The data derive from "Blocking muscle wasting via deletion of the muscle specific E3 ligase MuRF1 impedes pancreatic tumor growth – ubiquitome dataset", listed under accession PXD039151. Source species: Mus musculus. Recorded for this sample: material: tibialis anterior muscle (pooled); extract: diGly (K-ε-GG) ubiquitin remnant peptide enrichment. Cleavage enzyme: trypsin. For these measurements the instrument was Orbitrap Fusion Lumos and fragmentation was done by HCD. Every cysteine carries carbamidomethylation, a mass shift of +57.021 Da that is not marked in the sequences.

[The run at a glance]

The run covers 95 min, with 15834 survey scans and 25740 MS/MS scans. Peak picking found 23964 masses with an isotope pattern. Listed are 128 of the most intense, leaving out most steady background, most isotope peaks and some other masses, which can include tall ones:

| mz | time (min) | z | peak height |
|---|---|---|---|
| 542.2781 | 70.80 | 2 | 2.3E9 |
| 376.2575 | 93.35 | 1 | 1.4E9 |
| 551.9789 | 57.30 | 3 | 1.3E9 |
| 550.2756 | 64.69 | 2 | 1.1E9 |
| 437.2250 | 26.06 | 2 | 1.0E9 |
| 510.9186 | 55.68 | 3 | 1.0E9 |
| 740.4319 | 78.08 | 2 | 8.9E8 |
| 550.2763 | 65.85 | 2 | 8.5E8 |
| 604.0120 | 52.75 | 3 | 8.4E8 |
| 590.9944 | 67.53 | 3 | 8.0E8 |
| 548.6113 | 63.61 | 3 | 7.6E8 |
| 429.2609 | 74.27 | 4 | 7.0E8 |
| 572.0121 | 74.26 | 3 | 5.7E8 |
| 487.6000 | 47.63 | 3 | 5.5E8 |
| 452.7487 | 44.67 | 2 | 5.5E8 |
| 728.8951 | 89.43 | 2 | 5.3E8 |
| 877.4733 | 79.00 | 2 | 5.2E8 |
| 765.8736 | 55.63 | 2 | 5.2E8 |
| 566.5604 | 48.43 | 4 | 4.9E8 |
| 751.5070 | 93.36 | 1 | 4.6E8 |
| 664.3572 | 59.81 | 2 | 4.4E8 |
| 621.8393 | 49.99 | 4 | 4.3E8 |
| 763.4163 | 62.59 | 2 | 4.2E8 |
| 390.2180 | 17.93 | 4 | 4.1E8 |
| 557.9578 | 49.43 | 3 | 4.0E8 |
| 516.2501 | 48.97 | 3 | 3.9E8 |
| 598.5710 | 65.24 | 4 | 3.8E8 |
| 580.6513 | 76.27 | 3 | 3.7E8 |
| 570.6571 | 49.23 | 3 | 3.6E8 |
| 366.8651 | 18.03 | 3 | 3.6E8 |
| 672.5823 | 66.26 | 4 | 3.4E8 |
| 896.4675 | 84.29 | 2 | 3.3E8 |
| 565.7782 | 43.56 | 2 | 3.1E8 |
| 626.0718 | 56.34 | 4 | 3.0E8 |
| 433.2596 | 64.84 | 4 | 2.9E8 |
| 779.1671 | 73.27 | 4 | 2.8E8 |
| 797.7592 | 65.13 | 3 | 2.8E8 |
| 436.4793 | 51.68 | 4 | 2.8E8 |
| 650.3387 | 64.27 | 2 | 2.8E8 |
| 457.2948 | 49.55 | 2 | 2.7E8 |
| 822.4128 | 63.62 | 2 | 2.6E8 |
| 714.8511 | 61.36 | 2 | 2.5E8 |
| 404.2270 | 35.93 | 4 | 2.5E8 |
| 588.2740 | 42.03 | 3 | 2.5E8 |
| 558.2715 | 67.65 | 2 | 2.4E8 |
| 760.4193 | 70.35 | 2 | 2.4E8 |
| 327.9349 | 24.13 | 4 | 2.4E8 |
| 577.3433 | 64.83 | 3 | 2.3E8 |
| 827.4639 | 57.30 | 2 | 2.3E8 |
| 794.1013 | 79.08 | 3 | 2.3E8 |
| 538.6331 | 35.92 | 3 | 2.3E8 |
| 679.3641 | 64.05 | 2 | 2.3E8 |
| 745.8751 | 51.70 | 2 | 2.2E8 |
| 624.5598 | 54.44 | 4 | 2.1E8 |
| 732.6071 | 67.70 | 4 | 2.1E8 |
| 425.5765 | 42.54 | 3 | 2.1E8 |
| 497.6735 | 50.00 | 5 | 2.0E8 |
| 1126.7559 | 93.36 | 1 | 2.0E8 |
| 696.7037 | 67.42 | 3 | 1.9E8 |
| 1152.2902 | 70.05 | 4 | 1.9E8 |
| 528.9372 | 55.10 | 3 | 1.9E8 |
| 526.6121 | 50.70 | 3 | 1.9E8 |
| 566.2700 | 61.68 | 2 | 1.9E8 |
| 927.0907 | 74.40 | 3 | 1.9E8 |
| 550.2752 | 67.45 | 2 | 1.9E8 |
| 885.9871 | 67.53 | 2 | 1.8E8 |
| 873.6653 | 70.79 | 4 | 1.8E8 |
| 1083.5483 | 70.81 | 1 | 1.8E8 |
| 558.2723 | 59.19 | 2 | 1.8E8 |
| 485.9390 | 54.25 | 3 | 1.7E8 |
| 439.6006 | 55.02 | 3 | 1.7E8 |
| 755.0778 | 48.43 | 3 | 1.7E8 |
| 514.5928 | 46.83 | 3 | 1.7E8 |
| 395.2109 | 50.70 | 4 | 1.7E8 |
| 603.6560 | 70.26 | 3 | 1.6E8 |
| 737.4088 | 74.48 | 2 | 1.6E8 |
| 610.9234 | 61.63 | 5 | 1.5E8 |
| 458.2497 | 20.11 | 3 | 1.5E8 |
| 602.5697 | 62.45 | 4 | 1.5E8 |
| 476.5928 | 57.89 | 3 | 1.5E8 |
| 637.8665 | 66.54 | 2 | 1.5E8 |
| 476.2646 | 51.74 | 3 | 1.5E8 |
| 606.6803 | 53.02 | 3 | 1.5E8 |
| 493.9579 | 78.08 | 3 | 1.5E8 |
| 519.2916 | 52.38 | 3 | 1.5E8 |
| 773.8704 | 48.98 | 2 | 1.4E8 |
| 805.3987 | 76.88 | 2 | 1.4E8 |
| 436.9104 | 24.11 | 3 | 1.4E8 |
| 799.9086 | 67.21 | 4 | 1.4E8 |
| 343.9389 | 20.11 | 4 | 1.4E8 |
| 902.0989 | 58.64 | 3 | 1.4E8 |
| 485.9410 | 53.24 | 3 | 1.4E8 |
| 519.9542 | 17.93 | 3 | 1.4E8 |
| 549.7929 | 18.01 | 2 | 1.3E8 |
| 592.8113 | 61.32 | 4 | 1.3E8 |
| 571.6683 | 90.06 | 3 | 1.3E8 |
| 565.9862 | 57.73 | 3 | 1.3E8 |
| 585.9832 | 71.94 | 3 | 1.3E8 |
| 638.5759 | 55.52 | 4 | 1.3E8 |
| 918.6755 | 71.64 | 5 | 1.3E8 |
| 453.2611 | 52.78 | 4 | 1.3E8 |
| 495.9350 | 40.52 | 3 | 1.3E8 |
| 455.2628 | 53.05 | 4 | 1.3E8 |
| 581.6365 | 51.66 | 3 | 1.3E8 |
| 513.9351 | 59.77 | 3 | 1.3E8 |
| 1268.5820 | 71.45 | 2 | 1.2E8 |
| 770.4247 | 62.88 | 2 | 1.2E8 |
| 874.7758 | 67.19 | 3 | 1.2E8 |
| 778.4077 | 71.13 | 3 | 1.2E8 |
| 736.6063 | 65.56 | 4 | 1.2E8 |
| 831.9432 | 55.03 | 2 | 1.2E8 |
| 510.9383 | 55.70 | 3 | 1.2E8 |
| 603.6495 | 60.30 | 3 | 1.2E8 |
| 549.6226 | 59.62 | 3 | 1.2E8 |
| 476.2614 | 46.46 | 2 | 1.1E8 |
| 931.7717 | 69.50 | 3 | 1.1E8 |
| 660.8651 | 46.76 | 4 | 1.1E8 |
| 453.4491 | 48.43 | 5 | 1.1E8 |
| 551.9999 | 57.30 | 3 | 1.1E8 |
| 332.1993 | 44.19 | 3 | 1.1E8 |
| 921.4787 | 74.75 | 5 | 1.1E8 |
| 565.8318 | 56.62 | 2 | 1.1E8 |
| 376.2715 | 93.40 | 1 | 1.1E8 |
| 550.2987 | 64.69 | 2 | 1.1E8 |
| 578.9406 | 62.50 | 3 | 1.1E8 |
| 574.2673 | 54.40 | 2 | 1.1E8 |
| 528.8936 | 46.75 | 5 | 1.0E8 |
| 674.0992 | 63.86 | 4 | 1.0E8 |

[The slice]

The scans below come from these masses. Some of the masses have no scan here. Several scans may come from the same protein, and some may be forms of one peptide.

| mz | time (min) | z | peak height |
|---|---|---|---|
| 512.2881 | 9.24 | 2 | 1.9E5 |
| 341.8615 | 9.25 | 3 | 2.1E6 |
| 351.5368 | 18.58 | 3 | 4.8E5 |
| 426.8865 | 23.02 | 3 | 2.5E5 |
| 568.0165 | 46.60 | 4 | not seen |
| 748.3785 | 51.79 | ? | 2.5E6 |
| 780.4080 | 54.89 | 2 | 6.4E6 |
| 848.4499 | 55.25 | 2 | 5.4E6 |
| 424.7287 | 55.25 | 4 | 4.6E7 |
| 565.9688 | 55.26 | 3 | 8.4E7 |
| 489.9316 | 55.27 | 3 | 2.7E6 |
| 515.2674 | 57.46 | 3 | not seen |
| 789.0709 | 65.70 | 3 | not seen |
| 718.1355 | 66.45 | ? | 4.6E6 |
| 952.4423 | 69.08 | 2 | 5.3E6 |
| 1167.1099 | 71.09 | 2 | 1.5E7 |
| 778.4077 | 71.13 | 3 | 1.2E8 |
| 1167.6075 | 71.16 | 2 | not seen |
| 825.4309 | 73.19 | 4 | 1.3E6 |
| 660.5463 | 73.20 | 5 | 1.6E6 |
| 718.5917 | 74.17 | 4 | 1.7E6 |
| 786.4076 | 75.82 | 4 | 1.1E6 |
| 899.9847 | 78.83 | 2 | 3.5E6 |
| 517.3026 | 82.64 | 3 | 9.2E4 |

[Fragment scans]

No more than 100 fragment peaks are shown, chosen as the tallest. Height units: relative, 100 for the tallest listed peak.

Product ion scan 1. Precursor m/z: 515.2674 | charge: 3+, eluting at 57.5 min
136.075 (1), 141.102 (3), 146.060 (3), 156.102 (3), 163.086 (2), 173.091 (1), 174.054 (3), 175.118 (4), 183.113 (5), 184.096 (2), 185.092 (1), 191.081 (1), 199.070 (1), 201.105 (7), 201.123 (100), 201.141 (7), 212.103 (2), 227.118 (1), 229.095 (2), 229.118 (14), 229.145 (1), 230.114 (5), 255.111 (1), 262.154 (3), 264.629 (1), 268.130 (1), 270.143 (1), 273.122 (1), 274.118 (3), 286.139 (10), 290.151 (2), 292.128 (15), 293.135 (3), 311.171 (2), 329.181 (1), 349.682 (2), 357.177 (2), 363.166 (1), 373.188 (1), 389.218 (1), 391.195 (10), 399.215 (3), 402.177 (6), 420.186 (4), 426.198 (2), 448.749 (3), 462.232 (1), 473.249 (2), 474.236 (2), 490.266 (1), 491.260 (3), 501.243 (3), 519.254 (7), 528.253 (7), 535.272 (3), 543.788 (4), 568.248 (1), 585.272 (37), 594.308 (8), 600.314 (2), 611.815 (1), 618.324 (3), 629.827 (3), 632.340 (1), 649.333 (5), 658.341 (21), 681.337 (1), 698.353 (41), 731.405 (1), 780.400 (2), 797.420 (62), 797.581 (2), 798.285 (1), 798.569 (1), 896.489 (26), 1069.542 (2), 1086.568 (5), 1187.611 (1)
Peptide: DLGATW[Trp->Kynurenin]VVLGHSER
Posterior probability: 0.90
Peak assignments: int AT 173.091; y1 175.118; a2 201.123; int GAT-H2O 212.103; b2 229.118; int GAT 230.114; int W[Trp->Kynurenin]V-CO 262.154; y4^2+ 264.629; b3-H2O 268.130; int TW[Trp->Kynurenin]-H2O 274.118; b3 286.139; int W[Trp->Kynurenin]V 290.151; int TW[Trp->Kynurenin] 292.128; a4 329.181; y6^2+ 349.682; b4 357.177; int ATW[Trp->Kynurenin] 363.166; int W[Trp->Kynurenin]VV 389.218; y3 391.195; y7^2+ 399.215; int GATW[Trp->Kynurenin] 420.186; y8^2+ 448.749; int ATW[Trp->Kynurenin]V 462.232; int TW[Trp->Kynurenin]VV 490.266; y4 528.253; y9-NH3^2+ 535.272; y9^2+ 543.788; y5-NH3 568.248; y5 585.272; y10^2+ 594.308; b12-H2O^2+ 611.815; y11^2+ 629.827; y12-H2O^2+ 649.333; y12^2+ 658.341; y6-NH3 681.337; y6 698.353; y7-NH3 780.400; y7 797.420; y8 896.489; y9-NH3 1069.542; y9 1086.568; y10 1187.611

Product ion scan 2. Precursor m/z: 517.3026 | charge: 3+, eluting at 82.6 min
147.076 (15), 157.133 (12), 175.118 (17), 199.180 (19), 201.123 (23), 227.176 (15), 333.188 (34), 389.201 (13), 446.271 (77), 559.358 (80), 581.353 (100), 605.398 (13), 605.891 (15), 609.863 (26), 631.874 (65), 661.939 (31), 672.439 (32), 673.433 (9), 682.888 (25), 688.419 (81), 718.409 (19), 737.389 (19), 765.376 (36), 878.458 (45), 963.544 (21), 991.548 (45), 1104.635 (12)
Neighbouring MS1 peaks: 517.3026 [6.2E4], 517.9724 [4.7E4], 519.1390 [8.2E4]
Peptide: GKFLLM[Oxidation]LQSVK[GG]R
Posterior probability: 0.80
Alternative assignments: GKFLLLM[Oxidation]QSVK[GG]R (0.10); another sequence or form (0.10)
Peak assignments (top candidate): y1 175.118; b3 333.188; b4 446.271; b5 559.358; y10^2+ 682.888; y7 991.548; y8 1104.635

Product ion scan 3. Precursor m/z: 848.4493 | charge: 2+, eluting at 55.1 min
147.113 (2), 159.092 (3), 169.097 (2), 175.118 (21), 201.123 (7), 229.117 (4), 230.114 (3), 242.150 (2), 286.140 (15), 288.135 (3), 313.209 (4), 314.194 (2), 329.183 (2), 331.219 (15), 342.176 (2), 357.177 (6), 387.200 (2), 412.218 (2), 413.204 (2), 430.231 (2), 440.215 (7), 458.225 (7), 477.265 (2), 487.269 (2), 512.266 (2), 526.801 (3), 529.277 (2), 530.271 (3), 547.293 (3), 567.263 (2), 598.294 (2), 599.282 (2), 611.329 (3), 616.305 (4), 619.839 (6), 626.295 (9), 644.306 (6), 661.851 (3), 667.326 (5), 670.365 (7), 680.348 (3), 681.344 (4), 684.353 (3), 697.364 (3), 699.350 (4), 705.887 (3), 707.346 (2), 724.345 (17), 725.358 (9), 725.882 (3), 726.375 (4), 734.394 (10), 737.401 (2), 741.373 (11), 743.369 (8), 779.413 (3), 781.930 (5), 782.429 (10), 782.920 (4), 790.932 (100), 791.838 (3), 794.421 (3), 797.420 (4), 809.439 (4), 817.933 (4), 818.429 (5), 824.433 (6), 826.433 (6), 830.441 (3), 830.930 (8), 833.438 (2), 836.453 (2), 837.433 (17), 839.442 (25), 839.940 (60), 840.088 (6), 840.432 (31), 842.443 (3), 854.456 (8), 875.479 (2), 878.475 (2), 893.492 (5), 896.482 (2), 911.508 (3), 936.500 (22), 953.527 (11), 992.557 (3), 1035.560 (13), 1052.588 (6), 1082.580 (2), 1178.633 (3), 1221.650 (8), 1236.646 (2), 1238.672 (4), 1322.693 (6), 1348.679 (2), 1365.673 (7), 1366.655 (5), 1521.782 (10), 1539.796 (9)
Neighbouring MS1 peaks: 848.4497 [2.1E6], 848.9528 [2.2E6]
Compared with scan 1, the neutral mass is about 152.10 Da heavier. The peaks in common include scan 1's b2, b3, b4 and y1. Shifted by that mass, divided by the ion's charge: that scan's y9 to 1238.672 (y10 here), y9^2+ to 619.839 (y10^2+ here), y10^2+ to 670.365 (y11^2+ here), y11^2+ to 705.887 (y12^2+ here), y12^2+ to 734.394 (y13^2+ here).
Peptide: DLGATWVVLGHSERR
Posterior probability: 0.99
Peak assignments: imm W 159.092; y1 175.118; a2 201.123; b2 229.117; int GAT 230.114; int LGA 242.150; b3 286.140; int TW 288.135; y2-H2O 313.209; y2-NH3 314.194; a4 329.183; y2 331.219; b4 357.177; int TWV 387.200; a5 430.231; b5-H2O 440.215; b5 458.225; y8^2+ 477.265; y9^2+ 526.801; y4-H2O 529.277; y4-NH3 530.271; y4 547.293; y10-NH3^2+ 611.329; a6 616.305; y10^2+ 619.839; b6-H2O 626.295; b6 644.306; y11-NH3^2+ 661.851; y5-NH3 667.326; y11^2+ 670.365; y5 684.353; y12-NH3^2+ 697.364; y12^2+ 705.887; y6-NH3 724.345; b7-H2O 725.358; y13-NH3^2+ 725.882; y13^2+ 734.394; y6 741.373; b7 743.369; y14-H2O^2+ 781.930; y14-NH3^2+ 782.429; y14^2+ 790.932; b8-H2O 824.433; y7-H2O 836.453; y7-NH3 837.433; precursor-H2O^2+ 839.442; precursor-NH3^2+ 839.940; b8 842.443; y7 854.456; y8-NH3 936.500; y8 953.527; y9-NH3 1035.560; y9 1052.588; y10-NH3 1221.650; b12 1236.646; y10 1238.672; y11-NH3 1322.693; b13 1365.673; b14 1521.782

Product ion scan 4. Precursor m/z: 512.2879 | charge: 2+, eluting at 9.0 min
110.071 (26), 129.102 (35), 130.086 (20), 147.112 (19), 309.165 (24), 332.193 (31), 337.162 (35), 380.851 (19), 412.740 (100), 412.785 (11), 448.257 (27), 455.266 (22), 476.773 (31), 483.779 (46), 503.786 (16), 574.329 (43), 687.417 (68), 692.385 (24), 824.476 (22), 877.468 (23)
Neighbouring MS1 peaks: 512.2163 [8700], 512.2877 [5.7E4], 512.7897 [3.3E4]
Peptide: AGAHLK[GG]GGAK
Posterior probability: 0.99
Peak assignments: imm H 110.071; y1-H2O 129.102; y1-NH3 130.086; y1 147.112; a4 309.165; y4 332.193; b4 337.162; y7^2+ 412.740; y8^2+ 448.257; y9^2+ 476.773; y5 574.329; y6 687.417; b6 692.385; y7 824.476; b9 877.468

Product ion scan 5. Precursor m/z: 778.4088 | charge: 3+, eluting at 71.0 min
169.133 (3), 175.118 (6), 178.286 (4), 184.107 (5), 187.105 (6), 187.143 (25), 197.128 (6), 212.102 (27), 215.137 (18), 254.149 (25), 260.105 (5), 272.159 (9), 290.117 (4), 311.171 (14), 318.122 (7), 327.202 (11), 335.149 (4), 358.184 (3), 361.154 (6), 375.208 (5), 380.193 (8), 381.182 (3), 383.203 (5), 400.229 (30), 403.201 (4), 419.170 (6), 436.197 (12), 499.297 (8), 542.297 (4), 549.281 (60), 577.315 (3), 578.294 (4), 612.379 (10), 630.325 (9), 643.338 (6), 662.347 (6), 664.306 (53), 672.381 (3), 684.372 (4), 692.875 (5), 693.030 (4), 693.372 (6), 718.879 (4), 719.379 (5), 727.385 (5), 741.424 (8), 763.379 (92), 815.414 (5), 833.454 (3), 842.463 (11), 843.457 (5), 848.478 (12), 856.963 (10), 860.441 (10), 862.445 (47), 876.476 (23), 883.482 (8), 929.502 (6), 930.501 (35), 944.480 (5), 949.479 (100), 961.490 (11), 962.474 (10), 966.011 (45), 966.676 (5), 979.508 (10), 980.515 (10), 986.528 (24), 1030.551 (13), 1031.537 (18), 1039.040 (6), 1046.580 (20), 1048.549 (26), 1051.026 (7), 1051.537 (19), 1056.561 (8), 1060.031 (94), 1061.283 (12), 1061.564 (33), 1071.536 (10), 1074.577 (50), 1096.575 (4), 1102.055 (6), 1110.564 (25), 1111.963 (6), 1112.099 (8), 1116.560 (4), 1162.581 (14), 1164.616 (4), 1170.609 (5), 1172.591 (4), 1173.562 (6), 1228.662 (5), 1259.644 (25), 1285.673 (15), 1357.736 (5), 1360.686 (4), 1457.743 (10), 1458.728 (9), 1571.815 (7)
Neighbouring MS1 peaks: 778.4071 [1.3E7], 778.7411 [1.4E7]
Peptide: LTGMAFRVPTPNVSVVDLTCR
Posterior probability: 0.99
Peak assignments: y1 175.118; int PN-CO 184.107; a2 187.143; b2-H2O 197.128; int PN 212.102; b2 215.137; b3-H2O 254.149; int GMA 260.105; b3 272.159; int TGM 290.117; int PNV 311.171; y2-NH3 318.122; y2 335.149; int TGMA 361.154; a4 375.208; b4 403.201; y3-NH3 419.170; y3 436.197; y4 549.281; b11-H2O^2+ 577.315; y11^2+ 630.325; b12^2+ 643.338; y5 664.306; b13-NH3^2+ 684.372; b13^2+ 692.875; b13^2+ 13C 693.372; b14-H2O^2+ 727.385; y6 763.379; a8 848.478; y15^2+ 856.963; y7 862.445; b8 876.476; y16^2+ 930.501; y8 949.479; y17^2+ 966.011; y9-H2O 1030.551; y18^2+ 1031.537; a10 1046.580; y9 1048.549; y19-H2O^2+ 1051.026; y19-NH3^2+ 1051.537; b10-H2O 1056.561; y19^2+ 1060.031; b20-NH3^2+ 1071.536; b10 1074.577; y20-NH3^2+ 1102.055; y20^2+ 1110.564; y10 1162.581; y11 1259.644; b12 1285.673; y12 1360.686; y13 1457.743

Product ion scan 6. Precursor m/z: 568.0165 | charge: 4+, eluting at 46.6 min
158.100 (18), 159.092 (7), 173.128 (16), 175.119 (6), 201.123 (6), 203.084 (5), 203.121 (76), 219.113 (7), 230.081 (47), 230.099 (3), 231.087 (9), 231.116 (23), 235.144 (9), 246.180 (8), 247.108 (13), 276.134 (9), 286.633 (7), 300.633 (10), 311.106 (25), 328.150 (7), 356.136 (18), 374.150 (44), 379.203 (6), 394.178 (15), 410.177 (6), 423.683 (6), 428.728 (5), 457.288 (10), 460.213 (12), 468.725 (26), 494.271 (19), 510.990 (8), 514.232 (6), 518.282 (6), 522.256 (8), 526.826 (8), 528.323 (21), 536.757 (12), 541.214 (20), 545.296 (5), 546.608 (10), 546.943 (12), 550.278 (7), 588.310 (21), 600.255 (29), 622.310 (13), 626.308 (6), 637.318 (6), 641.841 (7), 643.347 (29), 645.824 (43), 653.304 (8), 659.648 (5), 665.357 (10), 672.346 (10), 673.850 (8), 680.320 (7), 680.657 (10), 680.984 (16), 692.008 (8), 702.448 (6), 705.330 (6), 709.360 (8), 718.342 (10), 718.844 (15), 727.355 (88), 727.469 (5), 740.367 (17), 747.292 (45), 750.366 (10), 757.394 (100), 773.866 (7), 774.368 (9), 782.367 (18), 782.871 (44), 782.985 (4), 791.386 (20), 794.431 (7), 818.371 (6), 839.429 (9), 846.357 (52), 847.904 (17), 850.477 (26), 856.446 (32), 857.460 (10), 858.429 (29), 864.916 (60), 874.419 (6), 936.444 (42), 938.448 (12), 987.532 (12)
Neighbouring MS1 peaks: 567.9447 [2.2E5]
Peptide: MVYM[Oxidation]FQYDSTHGKFNGTVK
Posterior probability: 0.90
Alternative assignments: M[Oxidation]VYMFQYDSTHGKFNGTVK (0.05)
Peak assignments (top candidate): a2 203.121; b2 231.116; y2 246.180; b3 394.178; y9^2+ 494.271; b4 541.214; y11^2+ 588.310; y12^2+ 645.824; y6 665.357; y17^3+ 680.320; y17^3+ 13C 680.657; y13-NH3^2+ 718.844; y13^2+ 727.355; y14-NH3^2+ 782.871; y14^2+ 791.386; y8 850.477; y15^2+ 864.916; y9 987.532

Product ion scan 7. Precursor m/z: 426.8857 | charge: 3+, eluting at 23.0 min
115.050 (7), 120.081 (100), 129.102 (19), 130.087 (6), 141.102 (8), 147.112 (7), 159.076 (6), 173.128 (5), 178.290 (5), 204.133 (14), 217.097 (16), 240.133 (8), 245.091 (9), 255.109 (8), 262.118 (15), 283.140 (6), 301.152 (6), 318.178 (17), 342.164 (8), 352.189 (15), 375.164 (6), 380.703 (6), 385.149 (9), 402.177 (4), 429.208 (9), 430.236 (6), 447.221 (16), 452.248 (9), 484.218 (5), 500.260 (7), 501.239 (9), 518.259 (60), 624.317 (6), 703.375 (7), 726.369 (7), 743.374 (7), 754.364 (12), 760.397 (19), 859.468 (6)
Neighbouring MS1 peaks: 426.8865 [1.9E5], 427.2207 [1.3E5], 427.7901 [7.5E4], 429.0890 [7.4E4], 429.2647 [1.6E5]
Peptide: FNGTVK[GG]AENGK
Posterior probability: 0.99
Peak assignments: imm F 120.081; y1-H2O 129.102; y1-NH3 130.087; y1 147.112; int GT 159.076; y2 204.133; b2-NH3 245.091; b2 262.118; y3-NH3 301.152; y3 318.178; y6^2+ 380.703; b4-H2O 402.177; y4-H2O 429.208; y7^2+ 430.236; y4 447.221; y9-H2O^2+ 500.260; y5 518.259; y6 760.397; y7 859.468

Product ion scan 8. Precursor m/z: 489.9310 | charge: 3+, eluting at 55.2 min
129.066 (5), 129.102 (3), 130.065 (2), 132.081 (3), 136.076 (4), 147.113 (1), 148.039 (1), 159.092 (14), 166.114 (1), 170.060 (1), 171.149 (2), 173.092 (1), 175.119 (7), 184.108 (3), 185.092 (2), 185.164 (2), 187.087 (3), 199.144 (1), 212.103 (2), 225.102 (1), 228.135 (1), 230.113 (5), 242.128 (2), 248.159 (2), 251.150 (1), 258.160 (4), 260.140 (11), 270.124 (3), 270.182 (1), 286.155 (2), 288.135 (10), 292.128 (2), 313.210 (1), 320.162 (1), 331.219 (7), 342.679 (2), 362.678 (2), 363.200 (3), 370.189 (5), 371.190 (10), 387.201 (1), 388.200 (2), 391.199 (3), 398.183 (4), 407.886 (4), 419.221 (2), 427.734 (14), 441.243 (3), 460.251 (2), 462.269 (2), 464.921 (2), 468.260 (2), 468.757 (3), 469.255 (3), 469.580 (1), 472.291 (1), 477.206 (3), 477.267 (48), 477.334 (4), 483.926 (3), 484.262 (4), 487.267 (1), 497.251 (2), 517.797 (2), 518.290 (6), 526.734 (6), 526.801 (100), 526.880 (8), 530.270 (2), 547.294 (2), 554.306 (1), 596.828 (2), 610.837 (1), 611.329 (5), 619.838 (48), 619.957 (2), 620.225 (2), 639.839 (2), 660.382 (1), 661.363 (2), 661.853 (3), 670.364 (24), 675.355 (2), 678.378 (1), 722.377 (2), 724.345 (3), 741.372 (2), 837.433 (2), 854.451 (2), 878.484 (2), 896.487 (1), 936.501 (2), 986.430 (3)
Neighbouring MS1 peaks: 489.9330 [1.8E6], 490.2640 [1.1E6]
Against scan 3, this peptide measures about 228.11 Da lighter. The two peak together, so the shorter may have broken off the longer in the ion source. Shared peaks include that scan's y2, y4, y6, y7, y8^2+, y9^2+, y10^2+ and y11^2+. Shifted by that mass: that scan's b4 to 129.066 (b2 here), b5 to 230.113 (b3 here).
Peptide: GATWVVLGHSERR
Posterior probability: 0.99
Peak assignments: b2 129.066; imm W 159.092; y2^2+ 166.114; int VV-CO 171.149; int AT 173.092; y1 175.119; int VV 199.144; b3-H2O 212.103; b3 230.113; int WV-CO 258.160; int TW-CO 260.140; int TW-H2O 270.124; int VLG 270.182; int WV 286.155; int TW 288.135; y2-H2O 313.210; y2 331.219; y5^2+ 342.679; y6-NH3^2+ 362.678; y6^2+ 371.190; int TWV 387.201; b4-H2O 398.183; y7-NH3^2+ 419.221; y7^2+ 427.734; y8-H2O^2+ 468.260; y8-NH3^2+ 468.757; y8-NH3^2+ 13C 469.255; y8^2+ 477.267; precursor-H2O^3+ 483.926; precursor-H2O^3+ 13C 484.262; b5-H2O 497.251; y9-H2O^2+ 517.797; y9-NH3^2+ 518.290; y9^2+ 526.801; y4-NH3 530.270; y4 547.294; y10-H2O^2+ 610.837; y10-NH3^2+ 611.329; y10^2+ 619.838; y11-H2O^2+ 661.363; y11-NH3^2+ 661.853; y11^2+ 670.364; y6-NH3 724.345; y6 741.372; y7-NH3 837.433; y7 854.451; y8-NH3 936.501

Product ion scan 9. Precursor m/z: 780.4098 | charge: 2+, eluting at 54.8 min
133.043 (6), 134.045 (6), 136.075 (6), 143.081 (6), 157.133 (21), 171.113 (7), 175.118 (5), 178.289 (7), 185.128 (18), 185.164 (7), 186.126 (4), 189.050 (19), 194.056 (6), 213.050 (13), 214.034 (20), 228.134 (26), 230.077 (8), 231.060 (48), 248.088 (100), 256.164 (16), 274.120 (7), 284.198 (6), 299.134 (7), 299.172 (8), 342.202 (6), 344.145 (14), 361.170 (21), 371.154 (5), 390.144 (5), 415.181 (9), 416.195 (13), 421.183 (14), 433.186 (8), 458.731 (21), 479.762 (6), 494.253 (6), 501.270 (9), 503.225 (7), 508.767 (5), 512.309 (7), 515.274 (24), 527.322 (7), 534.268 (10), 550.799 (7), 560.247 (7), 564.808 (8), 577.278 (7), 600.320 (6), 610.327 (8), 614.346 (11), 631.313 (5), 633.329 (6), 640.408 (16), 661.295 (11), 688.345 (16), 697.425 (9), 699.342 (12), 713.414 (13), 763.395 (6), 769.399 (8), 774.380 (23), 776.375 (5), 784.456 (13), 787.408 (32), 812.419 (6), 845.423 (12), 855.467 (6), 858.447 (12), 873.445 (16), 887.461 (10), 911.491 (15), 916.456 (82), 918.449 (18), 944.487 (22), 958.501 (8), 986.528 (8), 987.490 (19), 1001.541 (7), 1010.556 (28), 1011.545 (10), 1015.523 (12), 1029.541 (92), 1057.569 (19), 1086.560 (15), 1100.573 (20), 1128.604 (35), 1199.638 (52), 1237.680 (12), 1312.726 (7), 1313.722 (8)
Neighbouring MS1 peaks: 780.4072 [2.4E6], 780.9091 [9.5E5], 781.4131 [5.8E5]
Peptide: AAICSGKVEIVAIND
Posterior probability: 0.99
Peak assignments: imm C(cam) 133.043; y1 134.045; b2 143.081; int AI-CO 157.133; int VA 171.113; int AI 185.128; int IN 228.134; y2-H2O 230.077; y2-NH3 231.060; y2 248.088; b3 256.164; int IC 274.120; int IVA 284.198; int AIN 299.172; int VEI 342.202; y3-NH3 344.145; y3 361.170; y4-NH3 415.181; b4 416.195; int CSGK 433.186; b9^2+ 458.731; b5 503.225; b10^2+ 515.274; b6 560.247; b11^2+ 564.808; b12^2+ 600.320; b7 688.345; b8-H2O 769.399; b8 787.408; b9 916.456; a10 1001.541; b10 1029.541; y10 1057.569; b11 1128.604; b12 1199.638; b13 1312.726; b13 13C 1313.722

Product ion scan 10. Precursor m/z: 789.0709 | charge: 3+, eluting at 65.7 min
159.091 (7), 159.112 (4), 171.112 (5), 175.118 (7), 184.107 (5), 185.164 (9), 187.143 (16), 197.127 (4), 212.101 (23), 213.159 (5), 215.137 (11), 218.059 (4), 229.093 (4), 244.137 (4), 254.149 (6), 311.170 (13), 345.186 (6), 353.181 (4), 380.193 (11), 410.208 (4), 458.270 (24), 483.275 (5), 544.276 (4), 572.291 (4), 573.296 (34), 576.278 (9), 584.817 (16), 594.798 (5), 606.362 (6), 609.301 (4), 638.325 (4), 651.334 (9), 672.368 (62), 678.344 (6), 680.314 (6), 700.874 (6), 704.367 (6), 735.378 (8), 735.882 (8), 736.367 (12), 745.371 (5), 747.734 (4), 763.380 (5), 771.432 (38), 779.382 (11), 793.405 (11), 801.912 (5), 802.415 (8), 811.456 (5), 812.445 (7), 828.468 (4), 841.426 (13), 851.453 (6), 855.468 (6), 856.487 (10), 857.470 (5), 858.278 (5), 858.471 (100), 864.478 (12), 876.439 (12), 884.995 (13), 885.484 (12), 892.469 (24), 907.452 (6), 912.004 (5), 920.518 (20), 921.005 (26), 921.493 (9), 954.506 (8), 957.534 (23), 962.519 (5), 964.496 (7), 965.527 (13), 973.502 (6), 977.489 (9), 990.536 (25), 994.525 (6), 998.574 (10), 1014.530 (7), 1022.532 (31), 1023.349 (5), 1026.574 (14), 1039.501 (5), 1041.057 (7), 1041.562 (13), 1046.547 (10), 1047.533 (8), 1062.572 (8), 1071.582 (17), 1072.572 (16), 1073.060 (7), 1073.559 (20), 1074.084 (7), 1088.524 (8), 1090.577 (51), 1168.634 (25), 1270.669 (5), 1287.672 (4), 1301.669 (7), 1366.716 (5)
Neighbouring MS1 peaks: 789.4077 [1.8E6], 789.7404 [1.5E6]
Peptide: no reliable match

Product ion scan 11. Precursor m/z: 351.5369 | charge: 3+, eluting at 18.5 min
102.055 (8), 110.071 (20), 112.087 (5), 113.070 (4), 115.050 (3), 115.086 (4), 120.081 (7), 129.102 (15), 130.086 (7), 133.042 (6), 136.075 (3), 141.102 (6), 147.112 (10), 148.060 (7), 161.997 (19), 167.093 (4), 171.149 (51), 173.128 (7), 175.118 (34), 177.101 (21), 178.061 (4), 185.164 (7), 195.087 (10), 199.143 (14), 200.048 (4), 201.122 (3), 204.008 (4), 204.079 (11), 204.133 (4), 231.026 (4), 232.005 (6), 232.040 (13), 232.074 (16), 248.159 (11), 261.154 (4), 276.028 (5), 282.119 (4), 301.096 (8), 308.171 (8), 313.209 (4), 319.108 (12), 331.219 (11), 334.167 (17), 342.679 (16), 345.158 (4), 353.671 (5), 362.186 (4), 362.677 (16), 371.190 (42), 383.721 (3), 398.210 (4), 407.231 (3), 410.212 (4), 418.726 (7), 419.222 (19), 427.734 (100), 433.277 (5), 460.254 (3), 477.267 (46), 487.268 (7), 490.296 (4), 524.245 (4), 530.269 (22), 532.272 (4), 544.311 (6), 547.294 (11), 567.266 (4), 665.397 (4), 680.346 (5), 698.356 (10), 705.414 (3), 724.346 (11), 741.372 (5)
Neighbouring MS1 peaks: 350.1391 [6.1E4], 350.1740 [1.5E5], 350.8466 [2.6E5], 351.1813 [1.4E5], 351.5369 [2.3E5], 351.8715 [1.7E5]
Relative to scan 8, this peptide measures about 415.18 Da lighter. Recurring here: that scan's y1, y2, y4, y5^2+, y6, y6^2+, y7^2+ and y8^2+.
Peptide: VVLGHSERR
Posterior probability: 0.99
Peak assignments: imm E 102.055; imm H 110.071; imm R-NH3 112.087; int GH-CO 167.093; a2 171.149; y1 175.118; int GH 195.087; b2 199.143; int GHS 282.119; int LGH 308.171; y2-H2O 313.209; y2 331.219; y5-NH3^2+ 334.167; y5^2+ 342.679; y6-H2O^2+ 362.186; y6-NH3^2+ 362.677; y6^2+ 371.190; y7-H2O^2+ 418.726; y7-NH3^2+ 419.222; y7^2+ 427.734; y8^2+ 477.267; y4-NH3 530.269; y4 547.294; y6-NH3 724.346; y6 741.372

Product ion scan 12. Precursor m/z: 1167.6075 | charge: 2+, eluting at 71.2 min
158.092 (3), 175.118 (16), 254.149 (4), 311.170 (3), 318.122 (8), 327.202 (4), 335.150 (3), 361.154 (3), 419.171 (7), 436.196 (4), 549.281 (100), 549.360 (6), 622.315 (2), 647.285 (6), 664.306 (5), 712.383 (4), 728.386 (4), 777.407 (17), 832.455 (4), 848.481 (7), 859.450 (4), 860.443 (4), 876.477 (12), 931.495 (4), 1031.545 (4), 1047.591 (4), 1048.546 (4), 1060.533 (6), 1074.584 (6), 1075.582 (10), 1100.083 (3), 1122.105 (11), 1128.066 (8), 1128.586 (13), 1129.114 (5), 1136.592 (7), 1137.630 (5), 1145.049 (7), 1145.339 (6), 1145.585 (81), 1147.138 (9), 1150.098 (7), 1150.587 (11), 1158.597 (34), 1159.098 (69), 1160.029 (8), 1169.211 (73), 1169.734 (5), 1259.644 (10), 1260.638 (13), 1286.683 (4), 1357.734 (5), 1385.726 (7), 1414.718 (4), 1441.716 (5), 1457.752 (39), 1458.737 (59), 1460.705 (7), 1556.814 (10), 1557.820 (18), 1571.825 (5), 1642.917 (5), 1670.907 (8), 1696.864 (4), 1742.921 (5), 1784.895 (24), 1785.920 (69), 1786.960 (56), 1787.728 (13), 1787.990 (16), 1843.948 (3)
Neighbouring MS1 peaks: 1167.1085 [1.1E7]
Compared with scan 5, the neutral mass is about 1.00 Da heavier. Shared peaks include scan 5's b8, b10, y1, y2, y3, y4, y5 and y9. Shifted by that mass, divided by the ion's charge: scan 5's y11 to 1260.638, y13 to 1458.737, y19^2+ to 1060.533.
Peptide: LTGMAFRVPTPN[Deamidated]VSVVDLTCR
Posterior probability: 0.85
Alternative assignments: another sequence or form (0.15)
Peak assignments: y1-NH3 158.092; y1 175.118; b3-H2O 254.149; y2-NH3 318.122; y2 335.150; int TGMA 361.154; y3-NH3 419.171; y3 436.196; y4 549.281; y5-NH3 647.285; y5 664.306; b7 777.407; a8 848.481; b8-NH3 859.450; b8 876.477; y9 1048.546; y19^2+ 1060.533; b10 1074.584; precursor-H2O^2+ 1158.597; precursor-NH3^2+ 1159.098; y11 1260.638; a13 1357.734; b13 1385.726; y13-NH3 1441.716; y13 1458.737; b15 1571.825; b16 1670.907; y15-NH3 1696.864; b17 1785.920; y16-NH3 1843.948

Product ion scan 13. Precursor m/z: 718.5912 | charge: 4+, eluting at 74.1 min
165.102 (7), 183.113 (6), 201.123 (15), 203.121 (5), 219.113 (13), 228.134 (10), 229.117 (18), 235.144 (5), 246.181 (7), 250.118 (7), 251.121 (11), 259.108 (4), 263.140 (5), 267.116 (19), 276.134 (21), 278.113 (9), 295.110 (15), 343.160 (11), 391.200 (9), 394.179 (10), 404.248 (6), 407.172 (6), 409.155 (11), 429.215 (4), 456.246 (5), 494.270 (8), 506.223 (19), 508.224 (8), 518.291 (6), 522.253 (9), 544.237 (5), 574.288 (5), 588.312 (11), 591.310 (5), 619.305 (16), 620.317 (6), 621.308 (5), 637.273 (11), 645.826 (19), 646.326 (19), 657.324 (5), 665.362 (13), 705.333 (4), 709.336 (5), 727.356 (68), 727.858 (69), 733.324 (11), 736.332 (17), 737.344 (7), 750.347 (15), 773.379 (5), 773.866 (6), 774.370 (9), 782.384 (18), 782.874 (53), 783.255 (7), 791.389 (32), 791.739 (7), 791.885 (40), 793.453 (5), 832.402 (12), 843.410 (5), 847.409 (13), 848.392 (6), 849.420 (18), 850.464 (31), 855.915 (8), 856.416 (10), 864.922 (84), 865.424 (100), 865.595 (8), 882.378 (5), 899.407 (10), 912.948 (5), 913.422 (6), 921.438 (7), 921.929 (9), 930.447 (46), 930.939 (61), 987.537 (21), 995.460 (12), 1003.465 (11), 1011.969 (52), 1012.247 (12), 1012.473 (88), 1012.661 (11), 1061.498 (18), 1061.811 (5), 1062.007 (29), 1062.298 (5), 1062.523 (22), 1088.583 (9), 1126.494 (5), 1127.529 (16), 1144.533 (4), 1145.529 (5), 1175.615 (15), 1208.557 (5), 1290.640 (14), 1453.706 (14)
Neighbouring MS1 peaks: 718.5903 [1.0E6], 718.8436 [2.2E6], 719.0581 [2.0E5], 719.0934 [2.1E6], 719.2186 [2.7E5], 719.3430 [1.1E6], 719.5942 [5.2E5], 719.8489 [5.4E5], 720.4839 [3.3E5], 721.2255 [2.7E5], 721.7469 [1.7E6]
Against scan 6, the neutral mass is about 602.30 Da heavier. Shared peaks include that scan's y6, y9, y9^2+, y11^2+, y12^2+, y13^2+, y14^2+ and y15^2+.
Peptide: IDLNYMVYMFQYDSTHGKFNGTVK
Posterior probability: 0.99
Peak assignments: a2 201.123; int LN 228.134; b2 229.117; int VY-CO 235.144; y2 246.181; int NY-CO 250.118; int VY 263.140; int YM-CO 267.116; int FQ 276.134; int NY 278.113; int YM 295.110; int DLN 343.160; int LNY 391.200; int YMV 394.179; y4 404.248; int MFQ 407.172; int NYM 409.155; b4 456.246; y9^2+ 494.270; int DLNY 506.223; int NYMV 508.224; y5 518.291; y11^2+ 588.312; a5 591.310; b5 619.305; y12^2+ 645.826; y12^2+ 13C 646.326; y6 665.362; y13^2+ 727.356; y13^2+ 13C 727.858; b6-NH3 733.324; b18^3+ 736.332; b6 750.347; y14-H2O^2+ 782.384; y14-NH3^2+ 782.874; y14^2+ 791.389; y14^2+ 13C 791.885; y7 793.453; b7-NH3 832.402; b7 849.420; y15-H2O^2+ 855.915; y15-NH3^2+ 856.416; y15^2+ 864.922; y15^2+ 13C 865.424; y16-H2O^2+ 921.438; y16-NH3^2+ 921.929; y16^2+ 930.447; y9 987.537; b8-NH3 995.460; y17-NH3^2+ 1003.465; y17^2+ 1011.969; b8 1012.473; y18^2+ 1061.498; y18^2+ 13C 1062.007; y10 1088.583; b9-NH3 1126.494; y11 1175.615; y20^2+ 1208.557; y12 1290.640; y13 1453.706

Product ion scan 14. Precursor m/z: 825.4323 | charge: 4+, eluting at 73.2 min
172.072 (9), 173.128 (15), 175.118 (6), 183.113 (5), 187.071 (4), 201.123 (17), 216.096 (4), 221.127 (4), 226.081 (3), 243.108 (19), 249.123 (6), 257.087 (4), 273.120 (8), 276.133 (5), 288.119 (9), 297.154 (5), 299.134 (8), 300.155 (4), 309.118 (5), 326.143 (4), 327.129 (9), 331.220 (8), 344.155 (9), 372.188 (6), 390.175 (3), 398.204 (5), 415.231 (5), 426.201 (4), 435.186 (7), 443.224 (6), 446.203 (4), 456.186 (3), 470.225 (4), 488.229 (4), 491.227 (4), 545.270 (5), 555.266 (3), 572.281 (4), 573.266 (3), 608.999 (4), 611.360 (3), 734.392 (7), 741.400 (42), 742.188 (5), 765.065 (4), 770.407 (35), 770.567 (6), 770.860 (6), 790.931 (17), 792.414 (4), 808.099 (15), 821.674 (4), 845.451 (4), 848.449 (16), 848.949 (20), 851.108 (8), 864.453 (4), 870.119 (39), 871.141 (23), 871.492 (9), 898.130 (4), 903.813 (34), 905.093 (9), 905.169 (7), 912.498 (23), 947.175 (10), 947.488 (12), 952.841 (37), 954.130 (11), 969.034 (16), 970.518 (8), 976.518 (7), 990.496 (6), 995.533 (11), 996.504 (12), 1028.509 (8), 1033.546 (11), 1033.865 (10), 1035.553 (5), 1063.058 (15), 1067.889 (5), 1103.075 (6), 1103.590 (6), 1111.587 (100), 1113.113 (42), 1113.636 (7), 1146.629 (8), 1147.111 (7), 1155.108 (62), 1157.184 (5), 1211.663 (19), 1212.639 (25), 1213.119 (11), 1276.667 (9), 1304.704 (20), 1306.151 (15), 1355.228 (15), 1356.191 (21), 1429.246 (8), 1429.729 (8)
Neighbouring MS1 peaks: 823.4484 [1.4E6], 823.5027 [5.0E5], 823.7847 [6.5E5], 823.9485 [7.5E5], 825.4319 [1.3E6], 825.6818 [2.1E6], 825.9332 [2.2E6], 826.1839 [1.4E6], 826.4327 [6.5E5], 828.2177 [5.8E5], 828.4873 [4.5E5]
Relative to scan 3, this peptide measures about 1602.82 Da heavier. Shared peaks include that scan's y1, y2, y13^2+ and y14^2+.
Peptide: VTNGAFTGEISPGMIKDLGATWVVLGHSERR
Posterior probability: 0.99
Peak assignments: int NG 172.072; a2 173.128; y1 175.118; b2-H2O 183.113; int GE 187.071; b2 201.123; int TN 216.096; int FT-CO 221.127; int NGA 243.108; int FT 249.123; int TNG 273.120; int GAF 276.133; int TGE 288.119; b3-H2O 297.154; int GEI 300.155; y2 331.220; int TNGA 344.155; b4 372.188; int NGAF 390.175; a5 415.231; b5-NH3 426.201; int FTGE 435.186; b5 443.224; b6-H2O 572.281; b6-NH3 573.266; y13^2+ 734.392; y20^3+ 741.400; y21^3+ 770.407; y14^2+ 790.931; y22^3+ 808.099; y15^2+ 848.449; y15^2+ 13C 848.949; y23^3+ 851.108; y24^3+ 870.119; y25^3+ 903.813; y16^2+ 912.498; y26^3+ 952.841; y17^2+ 969.034; y27^3+ 976.518; b10 990.496; y28^3+ 995.533; y29^3+ 1033.546; y9-NH3 1035.553; y19^2+ 1063.058; y20-NH3^2+ 1103.075; y20^2+ 1111.587; y21^2+ 1155.108; y22^2+ 1211.663; y24^2+ 1304.704; y25^2+ 1355.228

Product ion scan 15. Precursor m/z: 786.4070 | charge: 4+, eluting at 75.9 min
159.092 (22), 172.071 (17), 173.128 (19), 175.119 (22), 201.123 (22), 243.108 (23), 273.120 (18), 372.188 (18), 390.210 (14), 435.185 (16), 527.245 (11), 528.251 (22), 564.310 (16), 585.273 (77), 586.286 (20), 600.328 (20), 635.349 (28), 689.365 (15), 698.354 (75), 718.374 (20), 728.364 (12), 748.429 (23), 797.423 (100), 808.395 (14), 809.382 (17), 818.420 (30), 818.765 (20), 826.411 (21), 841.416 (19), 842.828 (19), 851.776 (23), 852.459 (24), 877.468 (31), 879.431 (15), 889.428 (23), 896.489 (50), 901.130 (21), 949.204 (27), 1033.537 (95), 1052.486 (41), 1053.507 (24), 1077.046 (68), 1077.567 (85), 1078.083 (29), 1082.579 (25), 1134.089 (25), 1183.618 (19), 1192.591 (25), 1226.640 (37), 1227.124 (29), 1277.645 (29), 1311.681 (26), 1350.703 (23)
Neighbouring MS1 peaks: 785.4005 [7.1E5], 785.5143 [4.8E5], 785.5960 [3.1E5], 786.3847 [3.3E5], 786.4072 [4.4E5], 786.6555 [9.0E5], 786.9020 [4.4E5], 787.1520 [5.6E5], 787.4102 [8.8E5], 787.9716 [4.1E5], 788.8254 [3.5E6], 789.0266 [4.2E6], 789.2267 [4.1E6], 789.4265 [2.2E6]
Relative to scan 14, this peptide measures about 156.10 Da lighter. The peaks in common include that scan's b2, b4 and y1. Shifted by that mass, divided by the ion's charge: scan 14's y20^2+ to 1033.537 (y19^2+ here), y20^3+ to 689.365 (y19^3+ here), y21^2+ to 1077.046 (y20^2+ here), y21^3+ to 718.374 (y20^3+ here), y24^2+ to 1226.640 (y23^2+ here).
Peptide: VTNGAFTGEISPGMIKDLGATWVVLGHSER
Posterior probability: 0.99
Peak assignments: imm W 159.092; int NG 172.071; a2 173.128; y1 175.119; b2 201.123; int NGA 243.108; int TNG 273.120; b4 372.188; y7-H2O^2+ 390.210; int FTGE 435.185; y4 528.251; y5 585.273; y19^3+ 689.365; y6 698.354; y20^3+ 718.374; y7 797.423; y24^3+ 851.776; y8 896.489; y19^2+ 1033.537; y20^2+ 1077.046; y9 1082.579; y10 1183.618; y23^2+ 1226.640; y12 1311.681; y25^2+ 1350.703

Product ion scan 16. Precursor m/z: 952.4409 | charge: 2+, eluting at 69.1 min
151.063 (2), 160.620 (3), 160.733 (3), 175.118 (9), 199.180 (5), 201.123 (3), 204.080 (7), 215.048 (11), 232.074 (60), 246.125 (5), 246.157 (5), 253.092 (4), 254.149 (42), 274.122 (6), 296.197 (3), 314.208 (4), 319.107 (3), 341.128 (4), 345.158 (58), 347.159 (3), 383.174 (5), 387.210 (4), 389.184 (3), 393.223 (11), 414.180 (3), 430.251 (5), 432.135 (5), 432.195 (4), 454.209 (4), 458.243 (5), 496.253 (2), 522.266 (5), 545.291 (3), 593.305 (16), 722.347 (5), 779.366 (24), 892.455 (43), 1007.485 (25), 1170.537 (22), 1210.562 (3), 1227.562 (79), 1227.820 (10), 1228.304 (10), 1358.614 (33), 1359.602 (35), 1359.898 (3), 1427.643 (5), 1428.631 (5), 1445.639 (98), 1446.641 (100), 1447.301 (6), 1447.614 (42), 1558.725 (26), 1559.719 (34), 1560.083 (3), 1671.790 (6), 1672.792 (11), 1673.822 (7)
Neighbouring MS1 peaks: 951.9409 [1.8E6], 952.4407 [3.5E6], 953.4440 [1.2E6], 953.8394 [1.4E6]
Peptide: ACLISMGYDLGEAEFAR via the M+1 peak
Posterior probability: 0.90
Peak assignments: y1 175.118; int IS 201.123; a2 204.080; b2 232.074; int CL-CO 246.125; y2 246.157; int CL 274.122; int LIS-H2O 296.197; int LIS 314.208; b3 345.158; int ISMG 389.184; y3 393.223; a4 430.251; b4 458.243; y4 522.266; y5 593.305; y6 722.347; y7 779.366; y8 892.455; y9 1007.485; y10 1170.537; y11 1227.562; y12 1358.614; y13-H2O 1427.643; y13-NH3 1428.631; y13 1445.639; y13 13C 1446.641; y14 1558.725; y14 13C 1559.719; y15 1671.790; y15 13C 1672.792

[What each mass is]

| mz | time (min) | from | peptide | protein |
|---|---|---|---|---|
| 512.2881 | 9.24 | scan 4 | AGAHLK[GG]GGAK | Gapdh |
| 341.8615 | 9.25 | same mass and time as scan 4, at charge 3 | AGAHLK[GG]GGAK | Gapdh |
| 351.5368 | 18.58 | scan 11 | VVLGHSERR | Tpi1 |
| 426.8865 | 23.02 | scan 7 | FNGTVK[GG]AENGK | Gapdh |
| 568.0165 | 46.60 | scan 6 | MVYM[Oxidation]FQYDSTHGKFNGTVK (site uncertain) | Gapdh |
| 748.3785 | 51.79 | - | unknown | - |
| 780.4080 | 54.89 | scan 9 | AAICSGKVEIVAIND | Gapdh |
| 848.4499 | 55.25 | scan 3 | DLGATWVVLGHSERR | Tpi1 |
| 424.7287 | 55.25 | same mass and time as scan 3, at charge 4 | DLGATWVVLGHSERR | Tpi1 |
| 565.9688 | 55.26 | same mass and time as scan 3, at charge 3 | DLGATWVVLGHSERR | Tpi1 |
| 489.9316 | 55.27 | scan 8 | GATWVVLGHSERR | Tpi1 |
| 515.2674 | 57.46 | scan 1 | DLGATW[Trp->Kynurenin]VVLGHSER | Tpi1 |
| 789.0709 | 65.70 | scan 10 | unknown | - |
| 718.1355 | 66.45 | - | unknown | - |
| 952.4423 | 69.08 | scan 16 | ACLISMGYDLGEAEFAR via the M+1 peak | Actn2 |
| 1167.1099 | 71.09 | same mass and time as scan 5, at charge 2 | LTGMAFRVPTPNVSVVDLTCR | Gapdh (or a close relative) |
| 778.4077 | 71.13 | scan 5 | LTGMAFRVPTPNVSVVDLTCR | Gapdh (or a close relative) |
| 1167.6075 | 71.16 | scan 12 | LTGMAFRVPTPN[Deamidated]VSVVDLTCR | Gapdh (or a close relative) |
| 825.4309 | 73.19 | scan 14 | VTNGAFTGEISPGMIKDLGATWVVLGHSERR | Tpi1 |
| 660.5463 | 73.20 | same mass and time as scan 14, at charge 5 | VTNGAFTGEISPGMIKDLGATWVVLGHSERR | Tpi1 |
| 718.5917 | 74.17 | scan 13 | IDLNYMVYMFQYDSTHGKFNGTVK | Gapdh |
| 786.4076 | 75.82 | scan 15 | VTNGAFTGEISPGMIKDLGATWVVLGHSER | Tpi1 |
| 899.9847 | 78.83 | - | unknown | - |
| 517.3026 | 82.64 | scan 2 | GKFLLM[Oxidation]LQSVK[GG]R (uncertain) | Naa16, if the peptide is right |

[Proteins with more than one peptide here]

- Scans 1, 3, 8, 11, 14 and 15: 6 peptides of Triosephosphate isomerase (Tpi1, P17751). These scans cover residues 70-100 of its 249 residues.
- Scans 4, 5, 6, 7, 9, 12 and 13: 6 peptides of Glyceraldehyde-3-phosphate dehydrogenase (Gapdh, P16858). These scans cover residues 19-33, 36-64, 106-115 and 226-246 of its 333 residues. 1 of the peptides could also come from a close relative.